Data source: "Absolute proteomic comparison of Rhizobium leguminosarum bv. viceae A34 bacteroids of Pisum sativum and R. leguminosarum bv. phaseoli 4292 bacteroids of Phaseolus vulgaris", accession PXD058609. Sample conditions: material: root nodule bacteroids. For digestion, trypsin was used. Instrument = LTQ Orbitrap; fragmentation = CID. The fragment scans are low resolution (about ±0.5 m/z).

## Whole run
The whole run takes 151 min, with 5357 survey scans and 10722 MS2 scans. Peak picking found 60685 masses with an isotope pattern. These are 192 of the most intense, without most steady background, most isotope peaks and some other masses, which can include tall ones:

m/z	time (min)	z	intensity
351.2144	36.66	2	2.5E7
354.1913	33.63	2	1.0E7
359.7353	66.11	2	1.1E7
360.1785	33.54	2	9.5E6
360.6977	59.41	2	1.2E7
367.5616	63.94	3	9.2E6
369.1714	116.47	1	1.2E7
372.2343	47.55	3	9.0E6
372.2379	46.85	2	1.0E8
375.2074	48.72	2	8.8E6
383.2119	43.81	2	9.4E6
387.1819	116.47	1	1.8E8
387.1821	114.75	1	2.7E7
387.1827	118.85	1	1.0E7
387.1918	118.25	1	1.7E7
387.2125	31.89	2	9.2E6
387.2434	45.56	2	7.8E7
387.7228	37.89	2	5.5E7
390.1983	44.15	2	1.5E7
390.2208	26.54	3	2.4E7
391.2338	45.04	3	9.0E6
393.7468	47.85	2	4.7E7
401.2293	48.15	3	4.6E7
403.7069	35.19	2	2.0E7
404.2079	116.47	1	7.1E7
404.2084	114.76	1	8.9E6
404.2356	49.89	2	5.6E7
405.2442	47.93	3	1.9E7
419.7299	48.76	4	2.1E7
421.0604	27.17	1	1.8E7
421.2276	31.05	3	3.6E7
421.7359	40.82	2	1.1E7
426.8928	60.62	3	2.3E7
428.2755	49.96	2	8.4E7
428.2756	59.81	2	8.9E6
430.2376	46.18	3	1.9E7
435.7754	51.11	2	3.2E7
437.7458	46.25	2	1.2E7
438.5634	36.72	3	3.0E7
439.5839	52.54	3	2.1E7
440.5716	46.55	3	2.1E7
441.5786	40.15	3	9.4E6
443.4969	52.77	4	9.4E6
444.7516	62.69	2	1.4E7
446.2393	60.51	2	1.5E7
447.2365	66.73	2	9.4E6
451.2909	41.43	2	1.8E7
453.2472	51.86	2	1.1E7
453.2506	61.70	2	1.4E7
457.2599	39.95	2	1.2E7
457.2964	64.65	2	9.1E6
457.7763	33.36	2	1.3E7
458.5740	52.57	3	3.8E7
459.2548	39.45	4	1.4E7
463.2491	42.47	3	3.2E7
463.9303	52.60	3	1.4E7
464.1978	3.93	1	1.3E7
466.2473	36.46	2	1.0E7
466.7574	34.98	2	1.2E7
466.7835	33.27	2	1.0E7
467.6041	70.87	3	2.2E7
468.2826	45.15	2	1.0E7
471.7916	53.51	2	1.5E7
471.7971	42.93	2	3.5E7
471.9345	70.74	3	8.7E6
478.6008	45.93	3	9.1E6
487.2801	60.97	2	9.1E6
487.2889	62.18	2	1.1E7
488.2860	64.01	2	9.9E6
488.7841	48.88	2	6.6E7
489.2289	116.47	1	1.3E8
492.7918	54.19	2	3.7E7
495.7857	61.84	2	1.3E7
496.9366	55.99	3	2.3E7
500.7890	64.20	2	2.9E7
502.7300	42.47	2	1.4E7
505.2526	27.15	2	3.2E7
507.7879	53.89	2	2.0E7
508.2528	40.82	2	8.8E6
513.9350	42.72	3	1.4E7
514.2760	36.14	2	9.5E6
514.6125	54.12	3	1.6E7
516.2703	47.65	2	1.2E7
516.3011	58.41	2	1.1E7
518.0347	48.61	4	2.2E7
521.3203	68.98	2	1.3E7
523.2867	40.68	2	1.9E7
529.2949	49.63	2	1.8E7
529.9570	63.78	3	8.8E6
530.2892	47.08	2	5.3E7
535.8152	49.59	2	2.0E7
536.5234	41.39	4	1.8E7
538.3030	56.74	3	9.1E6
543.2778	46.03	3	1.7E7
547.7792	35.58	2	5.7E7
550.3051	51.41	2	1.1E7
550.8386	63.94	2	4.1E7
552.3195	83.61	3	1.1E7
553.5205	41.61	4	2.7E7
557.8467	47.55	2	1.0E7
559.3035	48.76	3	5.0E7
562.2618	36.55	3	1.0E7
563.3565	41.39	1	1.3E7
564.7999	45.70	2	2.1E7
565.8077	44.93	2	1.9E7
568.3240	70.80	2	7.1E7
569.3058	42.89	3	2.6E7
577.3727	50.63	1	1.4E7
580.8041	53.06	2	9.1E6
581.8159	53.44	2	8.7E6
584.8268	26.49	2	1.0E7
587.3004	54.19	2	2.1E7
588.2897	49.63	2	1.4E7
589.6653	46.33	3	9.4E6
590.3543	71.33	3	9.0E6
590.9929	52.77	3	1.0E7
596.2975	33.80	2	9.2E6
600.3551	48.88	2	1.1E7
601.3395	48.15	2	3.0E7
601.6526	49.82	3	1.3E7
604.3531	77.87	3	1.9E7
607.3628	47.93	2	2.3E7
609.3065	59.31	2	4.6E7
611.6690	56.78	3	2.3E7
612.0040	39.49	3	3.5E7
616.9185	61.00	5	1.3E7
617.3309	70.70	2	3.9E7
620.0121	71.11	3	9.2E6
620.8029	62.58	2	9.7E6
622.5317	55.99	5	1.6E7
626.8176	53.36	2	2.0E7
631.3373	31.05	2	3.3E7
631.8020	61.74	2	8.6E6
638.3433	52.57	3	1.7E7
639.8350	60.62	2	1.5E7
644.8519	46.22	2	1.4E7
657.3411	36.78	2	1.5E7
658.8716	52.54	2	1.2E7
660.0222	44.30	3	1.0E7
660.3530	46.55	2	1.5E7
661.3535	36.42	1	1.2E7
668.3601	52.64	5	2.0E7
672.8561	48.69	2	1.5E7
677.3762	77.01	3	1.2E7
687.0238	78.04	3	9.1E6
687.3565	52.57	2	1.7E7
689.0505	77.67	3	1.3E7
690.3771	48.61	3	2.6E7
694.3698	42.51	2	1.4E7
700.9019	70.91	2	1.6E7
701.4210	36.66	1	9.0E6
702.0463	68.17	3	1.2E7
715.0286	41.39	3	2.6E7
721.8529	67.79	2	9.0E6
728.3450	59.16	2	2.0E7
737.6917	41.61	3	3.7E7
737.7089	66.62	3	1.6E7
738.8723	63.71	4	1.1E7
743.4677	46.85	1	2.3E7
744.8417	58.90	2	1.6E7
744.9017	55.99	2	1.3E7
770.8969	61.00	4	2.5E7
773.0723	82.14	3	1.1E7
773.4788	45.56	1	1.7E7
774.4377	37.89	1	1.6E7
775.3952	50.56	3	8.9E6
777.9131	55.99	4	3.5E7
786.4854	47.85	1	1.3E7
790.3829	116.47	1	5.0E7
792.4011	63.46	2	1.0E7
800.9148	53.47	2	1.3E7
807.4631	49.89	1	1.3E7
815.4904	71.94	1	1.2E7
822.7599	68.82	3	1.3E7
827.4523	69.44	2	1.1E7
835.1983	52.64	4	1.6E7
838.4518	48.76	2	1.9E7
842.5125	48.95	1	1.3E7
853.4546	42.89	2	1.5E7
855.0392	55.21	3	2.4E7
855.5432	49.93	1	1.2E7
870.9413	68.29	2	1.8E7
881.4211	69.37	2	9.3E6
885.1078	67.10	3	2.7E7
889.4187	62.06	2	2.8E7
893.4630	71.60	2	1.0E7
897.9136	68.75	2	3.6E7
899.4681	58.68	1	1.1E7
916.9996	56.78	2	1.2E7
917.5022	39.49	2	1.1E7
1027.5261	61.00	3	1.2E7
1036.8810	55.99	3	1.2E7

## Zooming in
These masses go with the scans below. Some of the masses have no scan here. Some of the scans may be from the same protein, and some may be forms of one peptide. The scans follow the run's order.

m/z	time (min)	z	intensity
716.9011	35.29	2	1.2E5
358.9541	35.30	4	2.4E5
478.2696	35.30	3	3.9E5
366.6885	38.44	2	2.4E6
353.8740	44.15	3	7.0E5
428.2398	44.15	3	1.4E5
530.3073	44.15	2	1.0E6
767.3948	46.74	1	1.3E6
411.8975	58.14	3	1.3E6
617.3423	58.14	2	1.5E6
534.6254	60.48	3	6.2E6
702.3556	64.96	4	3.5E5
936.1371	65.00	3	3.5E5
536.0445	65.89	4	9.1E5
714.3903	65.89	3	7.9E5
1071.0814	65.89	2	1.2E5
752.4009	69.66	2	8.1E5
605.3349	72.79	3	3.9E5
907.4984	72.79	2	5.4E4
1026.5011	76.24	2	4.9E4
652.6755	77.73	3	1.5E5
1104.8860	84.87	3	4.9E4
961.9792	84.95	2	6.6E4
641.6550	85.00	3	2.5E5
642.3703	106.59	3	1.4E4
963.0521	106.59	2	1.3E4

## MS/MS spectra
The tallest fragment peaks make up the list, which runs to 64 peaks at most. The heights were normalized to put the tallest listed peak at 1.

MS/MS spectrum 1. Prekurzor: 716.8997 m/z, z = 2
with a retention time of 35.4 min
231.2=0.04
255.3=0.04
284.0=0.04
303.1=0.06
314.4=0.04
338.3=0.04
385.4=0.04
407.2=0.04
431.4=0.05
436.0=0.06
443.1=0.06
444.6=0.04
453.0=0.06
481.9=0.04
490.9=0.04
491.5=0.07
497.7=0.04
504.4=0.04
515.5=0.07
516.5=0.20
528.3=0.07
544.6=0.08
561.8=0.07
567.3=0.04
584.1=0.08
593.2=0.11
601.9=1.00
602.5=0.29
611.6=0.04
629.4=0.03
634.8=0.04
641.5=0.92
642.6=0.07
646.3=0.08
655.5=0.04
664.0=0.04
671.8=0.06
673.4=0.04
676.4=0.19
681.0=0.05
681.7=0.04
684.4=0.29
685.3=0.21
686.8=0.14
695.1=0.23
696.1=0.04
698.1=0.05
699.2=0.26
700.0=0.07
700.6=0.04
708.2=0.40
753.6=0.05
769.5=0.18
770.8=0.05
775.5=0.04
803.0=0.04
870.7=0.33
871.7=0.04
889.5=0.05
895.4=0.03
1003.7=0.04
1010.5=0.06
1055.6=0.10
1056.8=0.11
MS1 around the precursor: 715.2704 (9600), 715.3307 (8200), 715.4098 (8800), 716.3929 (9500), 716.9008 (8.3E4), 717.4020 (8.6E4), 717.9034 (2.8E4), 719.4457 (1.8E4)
Rank 1: TEFGQTKPLKGAR
How sure: 99%
Protein: a variant or close relative of Adenosylhomocysteinase (ahcY, B5ZV80)
Annotated peaks: y4 (431.4), y5 (544.6), y6 (641.5), y7 (769.5), y8 (870.7), y10 (1055.6), y11²⁺ (601.9), b2 (231.2), b8 (889.5), y11-H2O²⁺ (593.2), b6-H2O (646.3), b7-NH3 (775.5), a4 (407.2), parent-H2O²⁺ (708.2), y6 M+1 (642.6), y8 M+1 (871.7)

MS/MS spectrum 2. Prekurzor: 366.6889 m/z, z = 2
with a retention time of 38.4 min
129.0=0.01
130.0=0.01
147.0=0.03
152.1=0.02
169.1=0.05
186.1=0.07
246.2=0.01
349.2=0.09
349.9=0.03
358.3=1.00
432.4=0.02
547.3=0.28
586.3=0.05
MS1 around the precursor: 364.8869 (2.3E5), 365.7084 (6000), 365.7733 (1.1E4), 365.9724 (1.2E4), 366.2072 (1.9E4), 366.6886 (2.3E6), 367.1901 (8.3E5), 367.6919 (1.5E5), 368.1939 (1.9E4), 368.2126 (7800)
Rank 1: NADGTVR
How sure: 70%
Next best: GADGWVK, 10%
More than one sequence is compatible with the scan.
Protein: Cytochrome-c peroxidase (ELI03_29105, A0A4V2IIG4), if the peptide is right
Annotated peaks for the leading candidate: y4 (432.4), y5 (547.3), b2 (186.1), b2-NH3 (169.1)

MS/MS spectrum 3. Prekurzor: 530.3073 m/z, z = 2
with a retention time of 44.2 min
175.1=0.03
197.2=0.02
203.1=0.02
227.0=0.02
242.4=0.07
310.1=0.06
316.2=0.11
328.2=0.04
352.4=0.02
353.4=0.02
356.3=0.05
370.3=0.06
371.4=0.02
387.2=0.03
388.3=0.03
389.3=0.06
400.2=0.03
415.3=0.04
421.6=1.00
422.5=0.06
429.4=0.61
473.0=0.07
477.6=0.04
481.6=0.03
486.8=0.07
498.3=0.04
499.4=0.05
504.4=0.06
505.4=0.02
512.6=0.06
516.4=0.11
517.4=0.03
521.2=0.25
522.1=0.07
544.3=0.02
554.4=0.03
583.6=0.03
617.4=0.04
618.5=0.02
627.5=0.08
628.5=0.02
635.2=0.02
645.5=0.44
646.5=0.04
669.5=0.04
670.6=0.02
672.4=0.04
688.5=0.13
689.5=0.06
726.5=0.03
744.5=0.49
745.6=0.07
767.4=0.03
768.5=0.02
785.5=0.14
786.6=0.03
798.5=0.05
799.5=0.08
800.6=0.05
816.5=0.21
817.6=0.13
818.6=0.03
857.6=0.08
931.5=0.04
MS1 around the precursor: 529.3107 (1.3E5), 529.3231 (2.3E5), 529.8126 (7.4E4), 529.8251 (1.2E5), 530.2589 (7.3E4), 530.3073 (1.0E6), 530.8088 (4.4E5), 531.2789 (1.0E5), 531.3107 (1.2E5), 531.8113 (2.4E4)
Rank 1: SDIVEQLKK
How sure: 99%
Protein: Rop-like family nitrogen fixation protein (GGE66_006883, A0A7W9ZZT1)
Annotated peaks: y3 (388.3), y4 (516.4), y5 (645.5), y6 (744.5), y7 (857.6), y7²⁺ (429.4), b2 (203.1), b3 (316.2), b4 (415.3), b5 (544.3), b6 (672.4), b7 (785.5), y3-H2O (370.3), y4-NH3 (499.4), y5-H2O (627.5), y6-H2O (726.5), b7-H2O (767.4), a2 (175.1), parent-H2O²⁺ (521.2), y4 M+1 (517.4), y5 M+1 (646.5), y6 M+1 (745.6), b7 M+1 (786.6)

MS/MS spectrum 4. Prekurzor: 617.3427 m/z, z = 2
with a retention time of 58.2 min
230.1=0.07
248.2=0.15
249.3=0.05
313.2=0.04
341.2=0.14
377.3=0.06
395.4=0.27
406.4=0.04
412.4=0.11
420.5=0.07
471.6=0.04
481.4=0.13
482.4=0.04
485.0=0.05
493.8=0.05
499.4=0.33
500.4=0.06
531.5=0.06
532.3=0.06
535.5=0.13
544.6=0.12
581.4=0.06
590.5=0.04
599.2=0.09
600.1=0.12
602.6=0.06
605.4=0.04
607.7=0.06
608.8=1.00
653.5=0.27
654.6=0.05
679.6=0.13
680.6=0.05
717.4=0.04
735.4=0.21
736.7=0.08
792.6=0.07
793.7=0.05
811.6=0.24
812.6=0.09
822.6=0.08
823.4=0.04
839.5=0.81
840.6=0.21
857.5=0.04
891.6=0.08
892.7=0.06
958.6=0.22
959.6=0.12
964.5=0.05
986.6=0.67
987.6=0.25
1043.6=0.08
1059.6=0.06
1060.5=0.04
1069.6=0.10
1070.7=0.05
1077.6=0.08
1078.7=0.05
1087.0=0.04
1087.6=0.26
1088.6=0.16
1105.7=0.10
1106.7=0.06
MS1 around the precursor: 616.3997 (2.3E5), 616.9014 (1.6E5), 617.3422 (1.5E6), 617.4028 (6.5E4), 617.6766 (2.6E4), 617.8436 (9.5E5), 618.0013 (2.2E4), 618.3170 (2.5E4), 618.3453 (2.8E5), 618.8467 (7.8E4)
Rank 1: RLAASPGWFTK
How sure: 99%
Protein: Adenosylhomocysteinase (ahcY, B5ZV80)
Annotated peaks: y2 (248.2), y4 (581.4), y6 (735.4), y9 (964.5), y10 (1077.6), b3 (341.2), b4 (412.4), b5 (499.4), b7 (653.5), b8 (839.5), b9 (986.6), b10 (1087.6), b10²⁺ (544.6), y3-H2O (377.3), y6-H2O (717.4), b5-H2O (481.4), b10-H2O (1069.6), a3 (313.2), a8 (811.6), a9 (958.6), y3 or b4-NH3 (395.4), parent-H2O²⁺ (608.8), b5 M+1 (500.4), b7 M+1 (654.6), b8 M+1 (840.6), b9 M+1 (987.6), y10 M+1 (1078.7), b10 M+1 (1088.6)

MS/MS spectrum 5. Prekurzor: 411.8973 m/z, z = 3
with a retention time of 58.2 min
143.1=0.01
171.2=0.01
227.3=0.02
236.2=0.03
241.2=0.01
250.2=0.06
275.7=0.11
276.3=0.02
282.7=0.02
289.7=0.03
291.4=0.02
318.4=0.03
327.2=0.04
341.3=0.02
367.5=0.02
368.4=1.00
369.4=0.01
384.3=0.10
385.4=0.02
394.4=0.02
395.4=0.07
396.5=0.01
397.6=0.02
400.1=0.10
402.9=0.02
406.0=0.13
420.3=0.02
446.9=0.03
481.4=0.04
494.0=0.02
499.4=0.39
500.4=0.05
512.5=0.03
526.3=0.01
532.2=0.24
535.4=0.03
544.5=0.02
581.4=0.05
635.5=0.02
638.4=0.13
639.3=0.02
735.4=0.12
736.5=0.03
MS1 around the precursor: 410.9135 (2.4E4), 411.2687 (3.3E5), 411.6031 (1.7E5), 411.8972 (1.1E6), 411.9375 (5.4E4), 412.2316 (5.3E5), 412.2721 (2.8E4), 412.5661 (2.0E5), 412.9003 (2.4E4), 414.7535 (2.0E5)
Same neutral mass as scan 4, in a different charge state and at about the same time. Shared peaks include scan 4's b3, b5, y4 and y6.
Rank 1: RLAASPGWFTK
How sure: 99%
Protein: Adenosylhomocysteinase (ahcY, B5ZV80)
Annotated peaks: y4 (581.4), y5 (638.4), y6 (735.4), y6²⁺ (368.4), b3 (341.3), b5 (499.4), b5²⁺ (250.2), b7²⁺ (327.2), b5-H2O (481.4), b6-H2O²⁺ (289.7), b7-H2O (635.5), b7-H2O²⁺ (318.4), b10-H2O²⁺ (535.4), a4 (384.3), parent-H2O³⁺ (406.0), b5 M+1 (500.4), y5 M+1 (639.3), y6 M+1 (736.5)

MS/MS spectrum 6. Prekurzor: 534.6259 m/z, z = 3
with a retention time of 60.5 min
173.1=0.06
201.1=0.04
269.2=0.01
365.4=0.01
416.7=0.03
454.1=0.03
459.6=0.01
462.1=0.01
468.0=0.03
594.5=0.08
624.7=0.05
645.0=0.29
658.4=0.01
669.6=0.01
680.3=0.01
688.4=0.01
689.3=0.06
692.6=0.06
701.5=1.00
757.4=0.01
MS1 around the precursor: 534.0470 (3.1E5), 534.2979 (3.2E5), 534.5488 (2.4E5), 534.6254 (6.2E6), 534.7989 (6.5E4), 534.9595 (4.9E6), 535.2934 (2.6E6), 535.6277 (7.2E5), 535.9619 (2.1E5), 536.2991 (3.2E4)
Rank 1: no confident match

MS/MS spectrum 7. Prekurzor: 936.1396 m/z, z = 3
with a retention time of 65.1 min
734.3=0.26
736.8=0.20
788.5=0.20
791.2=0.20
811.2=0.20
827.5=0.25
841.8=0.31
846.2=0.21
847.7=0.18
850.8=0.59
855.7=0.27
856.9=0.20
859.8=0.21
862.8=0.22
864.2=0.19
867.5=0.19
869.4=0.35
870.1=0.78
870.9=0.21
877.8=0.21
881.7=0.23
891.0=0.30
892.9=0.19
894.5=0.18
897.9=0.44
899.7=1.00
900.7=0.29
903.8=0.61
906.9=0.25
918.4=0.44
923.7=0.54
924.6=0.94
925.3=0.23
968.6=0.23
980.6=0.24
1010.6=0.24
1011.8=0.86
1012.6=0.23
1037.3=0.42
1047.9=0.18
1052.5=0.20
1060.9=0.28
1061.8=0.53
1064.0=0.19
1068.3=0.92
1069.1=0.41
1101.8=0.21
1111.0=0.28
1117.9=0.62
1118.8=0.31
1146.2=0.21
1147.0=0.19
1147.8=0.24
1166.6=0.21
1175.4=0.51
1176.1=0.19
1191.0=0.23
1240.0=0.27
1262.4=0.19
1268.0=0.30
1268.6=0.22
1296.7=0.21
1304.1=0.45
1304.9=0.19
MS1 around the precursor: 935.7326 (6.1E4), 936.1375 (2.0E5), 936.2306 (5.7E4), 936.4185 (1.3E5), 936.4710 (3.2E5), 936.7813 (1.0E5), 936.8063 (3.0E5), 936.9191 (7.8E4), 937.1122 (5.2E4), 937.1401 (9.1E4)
Rank 1: AEAGEDVLSHPHSEEEEILFAQIKK
How sure: 99%
Protein: Adenosylhomocysteinase (ahcY, B5ZV80)
Annotated peaks: y6 (734.3), y7 (847.7), y14²⁺ (850.8), y15²⁺ (899.7), y17²⁺ (1011.8), y18²⁺ (1068.3), y19²⁺ (1117.9), y20²⁺ (1175.4), y23²⁺ (1304.1), b17²⁺ (923.7), b18²⁺ (980.6), b19²⁺ (1037.3), b21²⁺ (1146.2)

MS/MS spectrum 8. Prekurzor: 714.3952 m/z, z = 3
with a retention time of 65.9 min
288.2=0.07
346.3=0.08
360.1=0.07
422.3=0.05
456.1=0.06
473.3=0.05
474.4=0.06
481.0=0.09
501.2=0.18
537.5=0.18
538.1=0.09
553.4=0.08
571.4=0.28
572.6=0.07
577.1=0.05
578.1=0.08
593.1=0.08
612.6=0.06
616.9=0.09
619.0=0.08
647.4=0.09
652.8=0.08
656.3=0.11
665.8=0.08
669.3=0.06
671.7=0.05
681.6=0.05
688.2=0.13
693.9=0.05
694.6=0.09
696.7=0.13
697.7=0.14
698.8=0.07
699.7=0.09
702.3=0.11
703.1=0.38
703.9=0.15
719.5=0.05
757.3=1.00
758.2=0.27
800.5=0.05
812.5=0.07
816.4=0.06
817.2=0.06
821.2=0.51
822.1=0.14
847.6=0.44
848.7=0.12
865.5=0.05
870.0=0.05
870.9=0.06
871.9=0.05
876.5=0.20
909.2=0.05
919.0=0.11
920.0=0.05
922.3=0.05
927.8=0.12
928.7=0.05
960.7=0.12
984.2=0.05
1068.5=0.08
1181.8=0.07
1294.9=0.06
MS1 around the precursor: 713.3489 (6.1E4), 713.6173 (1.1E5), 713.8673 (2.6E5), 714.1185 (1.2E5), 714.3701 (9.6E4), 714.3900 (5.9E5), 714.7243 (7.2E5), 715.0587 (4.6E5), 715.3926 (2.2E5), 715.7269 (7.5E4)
Rank 1: WTNVKPQVDLIEFPKGNR
How sure: 90%
Protein: Adenosylhomocysteinase (ahcY, B5ZV80)
Annotated peaks: y3 (346.3), y4 (474.4), y5 (571.4), y7 (847.6), y8 (960.7), y8²⁺ (481.0), y9²⁺ (537.5), y13²⁺ (757.3), y14²⁺ (821.2), y15²⁺ (870.9), y16²⁺ (927.8), y16³⁺ (619.0), y17³⁺ (652.8), b2 (288.2), b4 (501.2), b9 (1068.5), b10 (1181.8), b11 (1294.9), b17²⁺ (984.2), y5-H2O (553.4), y12-H2O²⁺ (699.7), y5 M+1 (572.6), y7 M+1 (848.7)

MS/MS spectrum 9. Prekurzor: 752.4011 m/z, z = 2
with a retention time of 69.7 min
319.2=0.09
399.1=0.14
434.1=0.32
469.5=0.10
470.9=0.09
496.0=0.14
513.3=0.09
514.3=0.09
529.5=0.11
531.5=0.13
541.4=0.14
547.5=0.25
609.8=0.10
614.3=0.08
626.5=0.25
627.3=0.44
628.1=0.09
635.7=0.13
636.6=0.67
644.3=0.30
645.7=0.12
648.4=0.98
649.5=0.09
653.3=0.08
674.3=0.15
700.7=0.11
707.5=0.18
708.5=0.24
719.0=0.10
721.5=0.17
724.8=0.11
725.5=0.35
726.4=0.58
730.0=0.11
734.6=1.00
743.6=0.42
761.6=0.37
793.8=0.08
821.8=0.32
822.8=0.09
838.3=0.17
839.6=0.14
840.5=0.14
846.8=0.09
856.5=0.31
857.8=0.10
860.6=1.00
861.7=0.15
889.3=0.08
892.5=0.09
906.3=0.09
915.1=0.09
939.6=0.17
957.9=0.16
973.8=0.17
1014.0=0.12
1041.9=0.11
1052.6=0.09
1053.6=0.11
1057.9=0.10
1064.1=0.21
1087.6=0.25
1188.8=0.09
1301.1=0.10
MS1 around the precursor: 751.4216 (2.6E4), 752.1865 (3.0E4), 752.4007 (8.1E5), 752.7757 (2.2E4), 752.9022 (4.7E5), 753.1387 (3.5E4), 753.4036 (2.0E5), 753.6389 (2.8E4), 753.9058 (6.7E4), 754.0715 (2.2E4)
Rank 1: VDTTNLVLTLDDGK
How sure: 99%
Protein: DUF1344 domain-containing protein (DLJ82_3972, A0A2Z4YJG5)
Annotated peaks: y3 (319.2), y4 (434.1), y5 (547.5), y6 (648.4), y7 (761.6), y8 (860.6), y9 (973.8), y10 (1087.6), y11 (1188.8), y12²⁺ (645.7), b5 (531.5), b6 (644.3), b8 (856.5), y5-H2O (529.5), b5-H2O (513.3), b6-H2O (626.5), b6-NH3 (627.3), b7-H2O (725.5), b8-NH3 (839.6), b9-H2O (939.6), b10-NH3 (1053.6), y6 M+1 (649.5), y8 M+1 (861.7)

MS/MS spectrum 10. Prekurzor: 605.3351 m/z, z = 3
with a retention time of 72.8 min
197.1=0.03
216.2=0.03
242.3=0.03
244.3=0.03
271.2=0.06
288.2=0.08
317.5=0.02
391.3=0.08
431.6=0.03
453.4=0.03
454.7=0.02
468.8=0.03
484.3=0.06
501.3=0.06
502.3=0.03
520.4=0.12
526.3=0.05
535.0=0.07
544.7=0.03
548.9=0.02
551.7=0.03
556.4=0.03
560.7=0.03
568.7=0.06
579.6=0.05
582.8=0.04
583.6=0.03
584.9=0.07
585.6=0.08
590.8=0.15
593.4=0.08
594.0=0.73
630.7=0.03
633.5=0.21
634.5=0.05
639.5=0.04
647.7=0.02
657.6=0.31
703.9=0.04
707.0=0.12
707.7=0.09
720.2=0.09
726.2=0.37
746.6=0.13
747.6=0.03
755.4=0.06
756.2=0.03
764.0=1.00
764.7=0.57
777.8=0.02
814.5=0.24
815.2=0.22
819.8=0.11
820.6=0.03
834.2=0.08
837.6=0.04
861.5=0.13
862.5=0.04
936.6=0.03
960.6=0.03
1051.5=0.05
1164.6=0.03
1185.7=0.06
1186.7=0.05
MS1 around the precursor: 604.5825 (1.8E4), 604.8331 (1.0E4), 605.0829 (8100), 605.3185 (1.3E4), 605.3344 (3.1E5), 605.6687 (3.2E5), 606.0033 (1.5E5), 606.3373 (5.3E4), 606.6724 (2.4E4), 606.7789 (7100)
Relative to scan 8, this peptide measures about 327.18 Da lighter. The peaks in common include that scan's b2 and b4. Moved by the same mass, divided by the ion's charge: that scan's y5 to 244.3 (y2 here), y7 to 520.4 (y4 here), y8 to 633.5 (y5 here), y13²⁺ to 593.4 (y10²⁺ here), y14²⁺ to 657.6 (y11²⁺ here).
Rank 1: WTNVKPQVDLIEFPK
How sure: 99%
Protein: Adenosylhomocysteinase (ahcY, B5ZV80)
Annotated peaks: y2 (244.3), y3 (391.3), y4 (520.4), y5 (633.5), y6 (746.6), y7 (861.5), y8 (960.6), y10 (1185.7), y10²⁺ (593.4), y11²⁺ (657.6), y12²⁺ (707.0), y13²⁺ (764.0), y14²⁺ (814.5), b2 (288.2), b4 (501.3), b9²⁺ (535.0), b14²⁺ (834.2), b4-NH3 (484.3), b9-NH3 (1051.5), y5 M+1 (634.5), y6 M+1 (747.6), y7 M+1 (862.5), y10 M+1 (1186.7)

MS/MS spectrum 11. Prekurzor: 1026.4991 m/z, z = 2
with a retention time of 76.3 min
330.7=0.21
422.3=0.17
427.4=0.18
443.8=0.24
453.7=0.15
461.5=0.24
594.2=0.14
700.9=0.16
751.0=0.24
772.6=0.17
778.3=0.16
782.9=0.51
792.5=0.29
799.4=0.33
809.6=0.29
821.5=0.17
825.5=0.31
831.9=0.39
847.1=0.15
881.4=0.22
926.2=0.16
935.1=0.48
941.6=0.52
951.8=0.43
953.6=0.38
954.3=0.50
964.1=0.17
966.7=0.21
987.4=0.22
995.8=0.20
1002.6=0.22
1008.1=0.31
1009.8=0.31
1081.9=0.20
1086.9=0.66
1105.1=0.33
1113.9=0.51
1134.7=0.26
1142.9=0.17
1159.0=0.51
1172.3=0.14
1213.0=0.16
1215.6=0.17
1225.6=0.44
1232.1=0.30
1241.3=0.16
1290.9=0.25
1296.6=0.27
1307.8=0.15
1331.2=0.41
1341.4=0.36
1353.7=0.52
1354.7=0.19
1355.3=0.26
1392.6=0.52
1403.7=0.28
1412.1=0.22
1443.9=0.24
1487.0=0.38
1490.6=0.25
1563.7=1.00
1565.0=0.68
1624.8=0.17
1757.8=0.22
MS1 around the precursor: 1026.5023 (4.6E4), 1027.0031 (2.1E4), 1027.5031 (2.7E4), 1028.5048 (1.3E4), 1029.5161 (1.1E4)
Rank 1: GIGGGFPLGAC[Carbamidomethyl]LATSEAASGMK
How sure: 90%
Protein: Acetylornithine aminotransferase (argD, A0A2K9YXB6)
Annotated peaks: y4 (422.3), y9 (881.4), y12 (1225.6), y13 (1296.6), y14 (1353.7), y16 (1563.7), y20²⁺ (941.6), b11 (987.4), y17-H2O²⁺ (847.1), b10-H2O (809.6), y14 M+1 (1354.7)

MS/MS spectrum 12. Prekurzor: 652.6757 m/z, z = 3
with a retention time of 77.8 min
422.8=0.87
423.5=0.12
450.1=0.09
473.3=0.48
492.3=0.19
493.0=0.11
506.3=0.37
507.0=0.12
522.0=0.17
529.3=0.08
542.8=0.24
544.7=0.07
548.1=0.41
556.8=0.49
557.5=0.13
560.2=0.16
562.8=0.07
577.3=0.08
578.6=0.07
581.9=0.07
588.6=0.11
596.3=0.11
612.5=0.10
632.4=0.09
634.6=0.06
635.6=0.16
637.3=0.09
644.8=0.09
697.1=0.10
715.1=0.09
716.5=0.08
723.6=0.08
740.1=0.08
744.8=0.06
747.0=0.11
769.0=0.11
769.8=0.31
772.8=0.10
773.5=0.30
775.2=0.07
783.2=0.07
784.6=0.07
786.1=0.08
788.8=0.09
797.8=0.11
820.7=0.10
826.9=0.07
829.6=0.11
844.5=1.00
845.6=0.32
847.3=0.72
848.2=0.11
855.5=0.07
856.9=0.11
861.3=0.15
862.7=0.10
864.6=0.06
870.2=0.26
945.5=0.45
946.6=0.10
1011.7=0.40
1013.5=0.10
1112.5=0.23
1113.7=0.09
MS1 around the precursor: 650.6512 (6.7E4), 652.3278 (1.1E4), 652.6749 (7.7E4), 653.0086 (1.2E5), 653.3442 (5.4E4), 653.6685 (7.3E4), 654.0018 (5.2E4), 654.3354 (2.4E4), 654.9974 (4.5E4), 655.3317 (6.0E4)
Rank 1: LFAHEWAGVTPDIMAVAK
How sure: 99%
Protein: Acetylornithine aminotransferase (argD, A0A2K9YXB6)
Annotated peaks: y6 (632.4), y8 (844.5), y8²⁺ (422.8), y9 (945.5), y9²⁺ (473.3), y14²⁺ (744.8), b6 (784.6), b7 (855.5), b9 (1011.7), b9²⁺ (506.3), b10 (1112.5), b10²⁺ (556.8), b15²⁺ (820.7), b16²⁺ (870.2), b10-H2O²⁺ (548.1), y8 M+1 (845.6), y9 M+1 (946.6), b10 M+1 (1113.7)

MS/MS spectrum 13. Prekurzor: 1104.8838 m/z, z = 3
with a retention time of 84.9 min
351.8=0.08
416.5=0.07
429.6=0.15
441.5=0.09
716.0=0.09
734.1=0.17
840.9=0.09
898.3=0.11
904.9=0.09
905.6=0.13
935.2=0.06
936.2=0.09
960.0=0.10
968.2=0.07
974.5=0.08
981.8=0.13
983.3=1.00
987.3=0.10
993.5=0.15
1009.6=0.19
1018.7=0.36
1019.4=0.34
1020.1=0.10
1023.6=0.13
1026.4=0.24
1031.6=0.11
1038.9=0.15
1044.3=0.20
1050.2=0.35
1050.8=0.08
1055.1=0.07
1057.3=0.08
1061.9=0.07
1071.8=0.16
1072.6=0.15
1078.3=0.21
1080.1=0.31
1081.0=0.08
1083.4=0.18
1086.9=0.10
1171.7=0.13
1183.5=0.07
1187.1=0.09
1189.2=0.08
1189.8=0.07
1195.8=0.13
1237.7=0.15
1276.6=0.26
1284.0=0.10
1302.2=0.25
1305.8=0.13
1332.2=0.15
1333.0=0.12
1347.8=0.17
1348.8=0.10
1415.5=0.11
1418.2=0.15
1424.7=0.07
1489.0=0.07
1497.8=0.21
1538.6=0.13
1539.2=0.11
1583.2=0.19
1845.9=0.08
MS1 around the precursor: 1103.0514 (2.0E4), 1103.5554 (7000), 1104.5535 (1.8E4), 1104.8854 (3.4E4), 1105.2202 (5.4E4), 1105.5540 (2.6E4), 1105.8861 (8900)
Rank 1: unidentified

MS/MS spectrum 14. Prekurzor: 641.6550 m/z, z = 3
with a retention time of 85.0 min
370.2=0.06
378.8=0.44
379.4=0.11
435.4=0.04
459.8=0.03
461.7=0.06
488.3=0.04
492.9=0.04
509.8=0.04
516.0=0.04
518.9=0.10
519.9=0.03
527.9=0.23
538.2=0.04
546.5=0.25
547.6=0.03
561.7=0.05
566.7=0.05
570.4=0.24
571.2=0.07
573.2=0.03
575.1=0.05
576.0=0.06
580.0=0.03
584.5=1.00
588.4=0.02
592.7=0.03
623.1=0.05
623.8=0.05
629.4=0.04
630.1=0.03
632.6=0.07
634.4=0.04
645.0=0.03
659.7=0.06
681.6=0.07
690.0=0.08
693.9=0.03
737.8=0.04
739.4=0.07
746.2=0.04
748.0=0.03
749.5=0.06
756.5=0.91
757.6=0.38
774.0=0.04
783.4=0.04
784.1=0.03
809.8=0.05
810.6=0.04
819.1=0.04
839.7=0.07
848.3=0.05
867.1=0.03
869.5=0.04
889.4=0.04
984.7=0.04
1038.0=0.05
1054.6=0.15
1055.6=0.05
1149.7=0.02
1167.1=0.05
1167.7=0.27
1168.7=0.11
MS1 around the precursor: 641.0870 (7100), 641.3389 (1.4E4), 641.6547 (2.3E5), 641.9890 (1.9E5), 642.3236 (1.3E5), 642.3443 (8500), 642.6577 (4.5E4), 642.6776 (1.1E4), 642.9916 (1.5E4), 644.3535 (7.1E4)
Rank 1: MELHDLAEDLPINWAR
How sure: 99%
Protein: Rop-like family nitrogen fixation protein (GGE66_006883, A0A7W9ZZT1)
Annotated peaks: y4 (546.5), y6 (756.5), y6²⁺ (378.8), y7 (869.5), y8 (984.7), y8²⁺ (492.9), b9 (1054.6), b9²⁺ (527.9), b10 (1167.7), b10²⁺ (584.5), b9-H2O²⁺ (518.9), y4 M+1 (547.6), y6 M+1 (757.6), b9 M+1 (1055.6), b10 M+1 (1168.7)

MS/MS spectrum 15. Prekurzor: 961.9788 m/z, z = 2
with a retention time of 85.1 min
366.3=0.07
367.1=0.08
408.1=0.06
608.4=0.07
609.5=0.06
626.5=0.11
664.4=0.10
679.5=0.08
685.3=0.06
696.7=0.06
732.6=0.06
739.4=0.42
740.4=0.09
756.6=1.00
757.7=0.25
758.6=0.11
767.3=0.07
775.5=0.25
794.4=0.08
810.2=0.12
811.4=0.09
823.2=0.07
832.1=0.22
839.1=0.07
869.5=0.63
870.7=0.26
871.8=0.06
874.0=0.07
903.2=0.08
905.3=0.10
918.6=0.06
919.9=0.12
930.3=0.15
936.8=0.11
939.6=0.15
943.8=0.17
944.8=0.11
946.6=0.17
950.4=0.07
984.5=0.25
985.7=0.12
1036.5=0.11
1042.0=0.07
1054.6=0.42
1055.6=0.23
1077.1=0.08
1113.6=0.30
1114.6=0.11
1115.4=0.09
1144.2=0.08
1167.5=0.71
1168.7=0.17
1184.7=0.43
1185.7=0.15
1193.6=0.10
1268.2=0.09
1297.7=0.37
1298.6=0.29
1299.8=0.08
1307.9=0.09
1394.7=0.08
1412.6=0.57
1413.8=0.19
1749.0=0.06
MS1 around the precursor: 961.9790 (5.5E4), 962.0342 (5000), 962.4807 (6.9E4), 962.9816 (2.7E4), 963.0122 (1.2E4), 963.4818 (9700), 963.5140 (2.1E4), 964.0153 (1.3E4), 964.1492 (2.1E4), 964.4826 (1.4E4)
Same neutral mass as scan 14, at another charge and at about the same time. Shared peaks include that scan's b9, b10, y6, y7 and y8.
Rank 1: MELHDLAEDLPINWAR
How sure: 99%
Protein: Rop-like family nitrogen fixation protein (GGE66_006883, A0A7W9ZZT1)
Annotated peaks: y6 (756.6), y7 (869.5), y8 (984.5), y9 (1113.6), y10 (1184.7), y11 (1297.7), y12 (1412.6), y13²⁺ (775.5), y14²⁺ (832.1), b5 (626.5), b6 (739.4), b8 (939.6), b9 (1054.6), b10 (1167.5), b15 (1749.0), y12-H2O (1394.7), y14-H2O²⁺ (823.2), b5-H2O (608.4), b9-H2O (1036.5), b6 M+1 (740.4), y6 M+1 (757.7), y7 M+1 (870.7), y8 M+1 (985.7), b9 M+1 (1055.6), y9 M+1 (1114.6), b10 M+1 (1168.7), y10 M+1 (1185.7), y11 M+1 (1298.6)

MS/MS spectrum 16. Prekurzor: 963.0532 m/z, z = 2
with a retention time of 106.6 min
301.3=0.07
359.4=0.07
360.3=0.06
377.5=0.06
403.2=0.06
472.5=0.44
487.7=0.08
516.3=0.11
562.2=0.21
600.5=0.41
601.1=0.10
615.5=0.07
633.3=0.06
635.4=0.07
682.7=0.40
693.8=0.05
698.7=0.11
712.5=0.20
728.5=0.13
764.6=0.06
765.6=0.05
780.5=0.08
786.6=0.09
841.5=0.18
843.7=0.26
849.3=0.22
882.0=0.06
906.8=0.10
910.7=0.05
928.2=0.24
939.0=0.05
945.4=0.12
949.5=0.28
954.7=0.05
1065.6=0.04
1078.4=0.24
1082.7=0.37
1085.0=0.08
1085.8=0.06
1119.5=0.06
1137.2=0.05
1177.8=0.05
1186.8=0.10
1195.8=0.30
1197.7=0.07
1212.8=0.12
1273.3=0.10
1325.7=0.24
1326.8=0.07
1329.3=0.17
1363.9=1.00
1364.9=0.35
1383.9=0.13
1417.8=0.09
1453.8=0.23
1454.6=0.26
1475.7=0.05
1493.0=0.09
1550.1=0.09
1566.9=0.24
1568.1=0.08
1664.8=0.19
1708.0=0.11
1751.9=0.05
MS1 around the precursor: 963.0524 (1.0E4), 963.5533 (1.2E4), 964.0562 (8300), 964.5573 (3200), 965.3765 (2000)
Rank 1: DLFGEPALQLIQGAIALR
How sure: 99%
Protein: Ribonuclease D (rnd, A0ABD7PPC0)
Annotated peaks: y3 (359.4), y4 (472.5), y6 (600.5), y7 (728.5), y8 (841.5), y9 (954.7), y10 (1082.7), y11 (1195.8), y13 (1363.9), y13²⁺ (682.7), y14 (1493.0), y15 (1550.1), y16²⁺ (849.3), b5 (562.2), b11 (1197.7), b12 (1325.7), b14 (1453.8), b15 (1566.9), y11-H2O (1177.8), b7-H2O (712.5), b12 M+1 (1326.8), y13 M+1 (1364.9), b15 M+1 (1568.1)

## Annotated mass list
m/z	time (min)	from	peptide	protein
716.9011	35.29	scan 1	TEFGQTKPLKGAR	a variant or close relative of ahcY
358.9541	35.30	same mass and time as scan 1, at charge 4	TEFGQTKPLKGAR	a variant or close relative of ahcY
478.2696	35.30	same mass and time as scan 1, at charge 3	TEFGQTKPLKGAR	a variant or close relative of ahcY
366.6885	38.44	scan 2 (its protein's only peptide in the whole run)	NADGTVR (uncertain)	Cytochrome-c peroxidase (A0A4V2IIG4), if the peptide is right (rests on one peptide)
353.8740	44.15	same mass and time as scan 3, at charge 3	SDIVEQLKK	Rop-like family nitrogen fixation protein (A0A7W9ZZT1)
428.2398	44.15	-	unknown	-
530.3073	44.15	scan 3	SDIVEQLKK	Rop-like family nitrogen fixation protein (A0A7W9ZZT1)
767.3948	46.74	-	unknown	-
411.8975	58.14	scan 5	RLAASPGWFTK	ahcY
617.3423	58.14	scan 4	RLAASPGWFTK	ahcY
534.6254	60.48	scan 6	unknown	-
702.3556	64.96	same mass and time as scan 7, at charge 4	AEAGEDVLSHPHSEEEEILFAQIKK	ahcY
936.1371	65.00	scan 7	AEAGEDVLSHPHSEEEEILFAQIKK	ahcY
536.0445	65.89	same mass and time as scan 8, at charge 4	WTNVKPQVDLIEFPKGNR	ahcY
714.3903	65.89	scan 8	WTNVKPQVDLIEFPKGNR	ahcY
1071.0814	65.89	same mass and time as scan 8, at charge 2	WTNVKPQVDLIEFPKGNR	ahcY
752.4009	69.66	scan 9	VDTTNLVLTLDDGK	DUF1344 domain-containing protein (A0A2Z4YJG5)
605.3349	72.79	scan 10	WTNVKPQVDLIEFPK	ahcY
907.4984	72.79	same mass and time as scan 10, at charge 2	WTNVKPQVDLIEFPK	ahcY
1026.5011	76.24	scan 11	GIGGGFPLGAC[Carbamidomethyl]LATSEAASGMK	argD
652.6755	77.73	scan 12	LFAHEWAGVTPDIMAVAK	argD
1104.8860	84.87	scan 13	unknown	-
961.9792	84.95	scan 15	MELHDLAEDLPINWAR	Rop-like family nitrogen fixation protein (A0A7W9ZZT1)
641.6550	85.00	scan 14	MELHDLAEDLPINWAR	Rop-like family nitrogen fixation protein (A0A7W9ZZT1)
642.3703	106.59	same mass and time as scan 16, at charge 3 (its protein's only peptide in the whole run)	DLFGEPALQLIQGAIALR	rnd (rests on one peptide)
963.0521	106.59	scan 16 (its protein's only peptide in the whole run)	DLFGEPALQLIQGAIALR	rnd (rests on one peptide)

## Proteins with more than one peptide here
- Scans 1, 4, 5, 7, 8 and 10: 5 peptides of Adenosylhomocysteinase (ahcY, B5ZV80) or of its close relatives.
- Scans 3, 14 and 15: 2 peptides of Rop-like family nitrogen fixation protein (GGE66_006883, A0A7W9ZZT1). These scans cover residues 2-10 and 23-38 of its 67 residues.
- Scans 11 and 12: 2 peptides of Acetylornithine aminotransferase (argD, A0A2K9YXB6). These scans cover residues 228-267 of its 399 residues.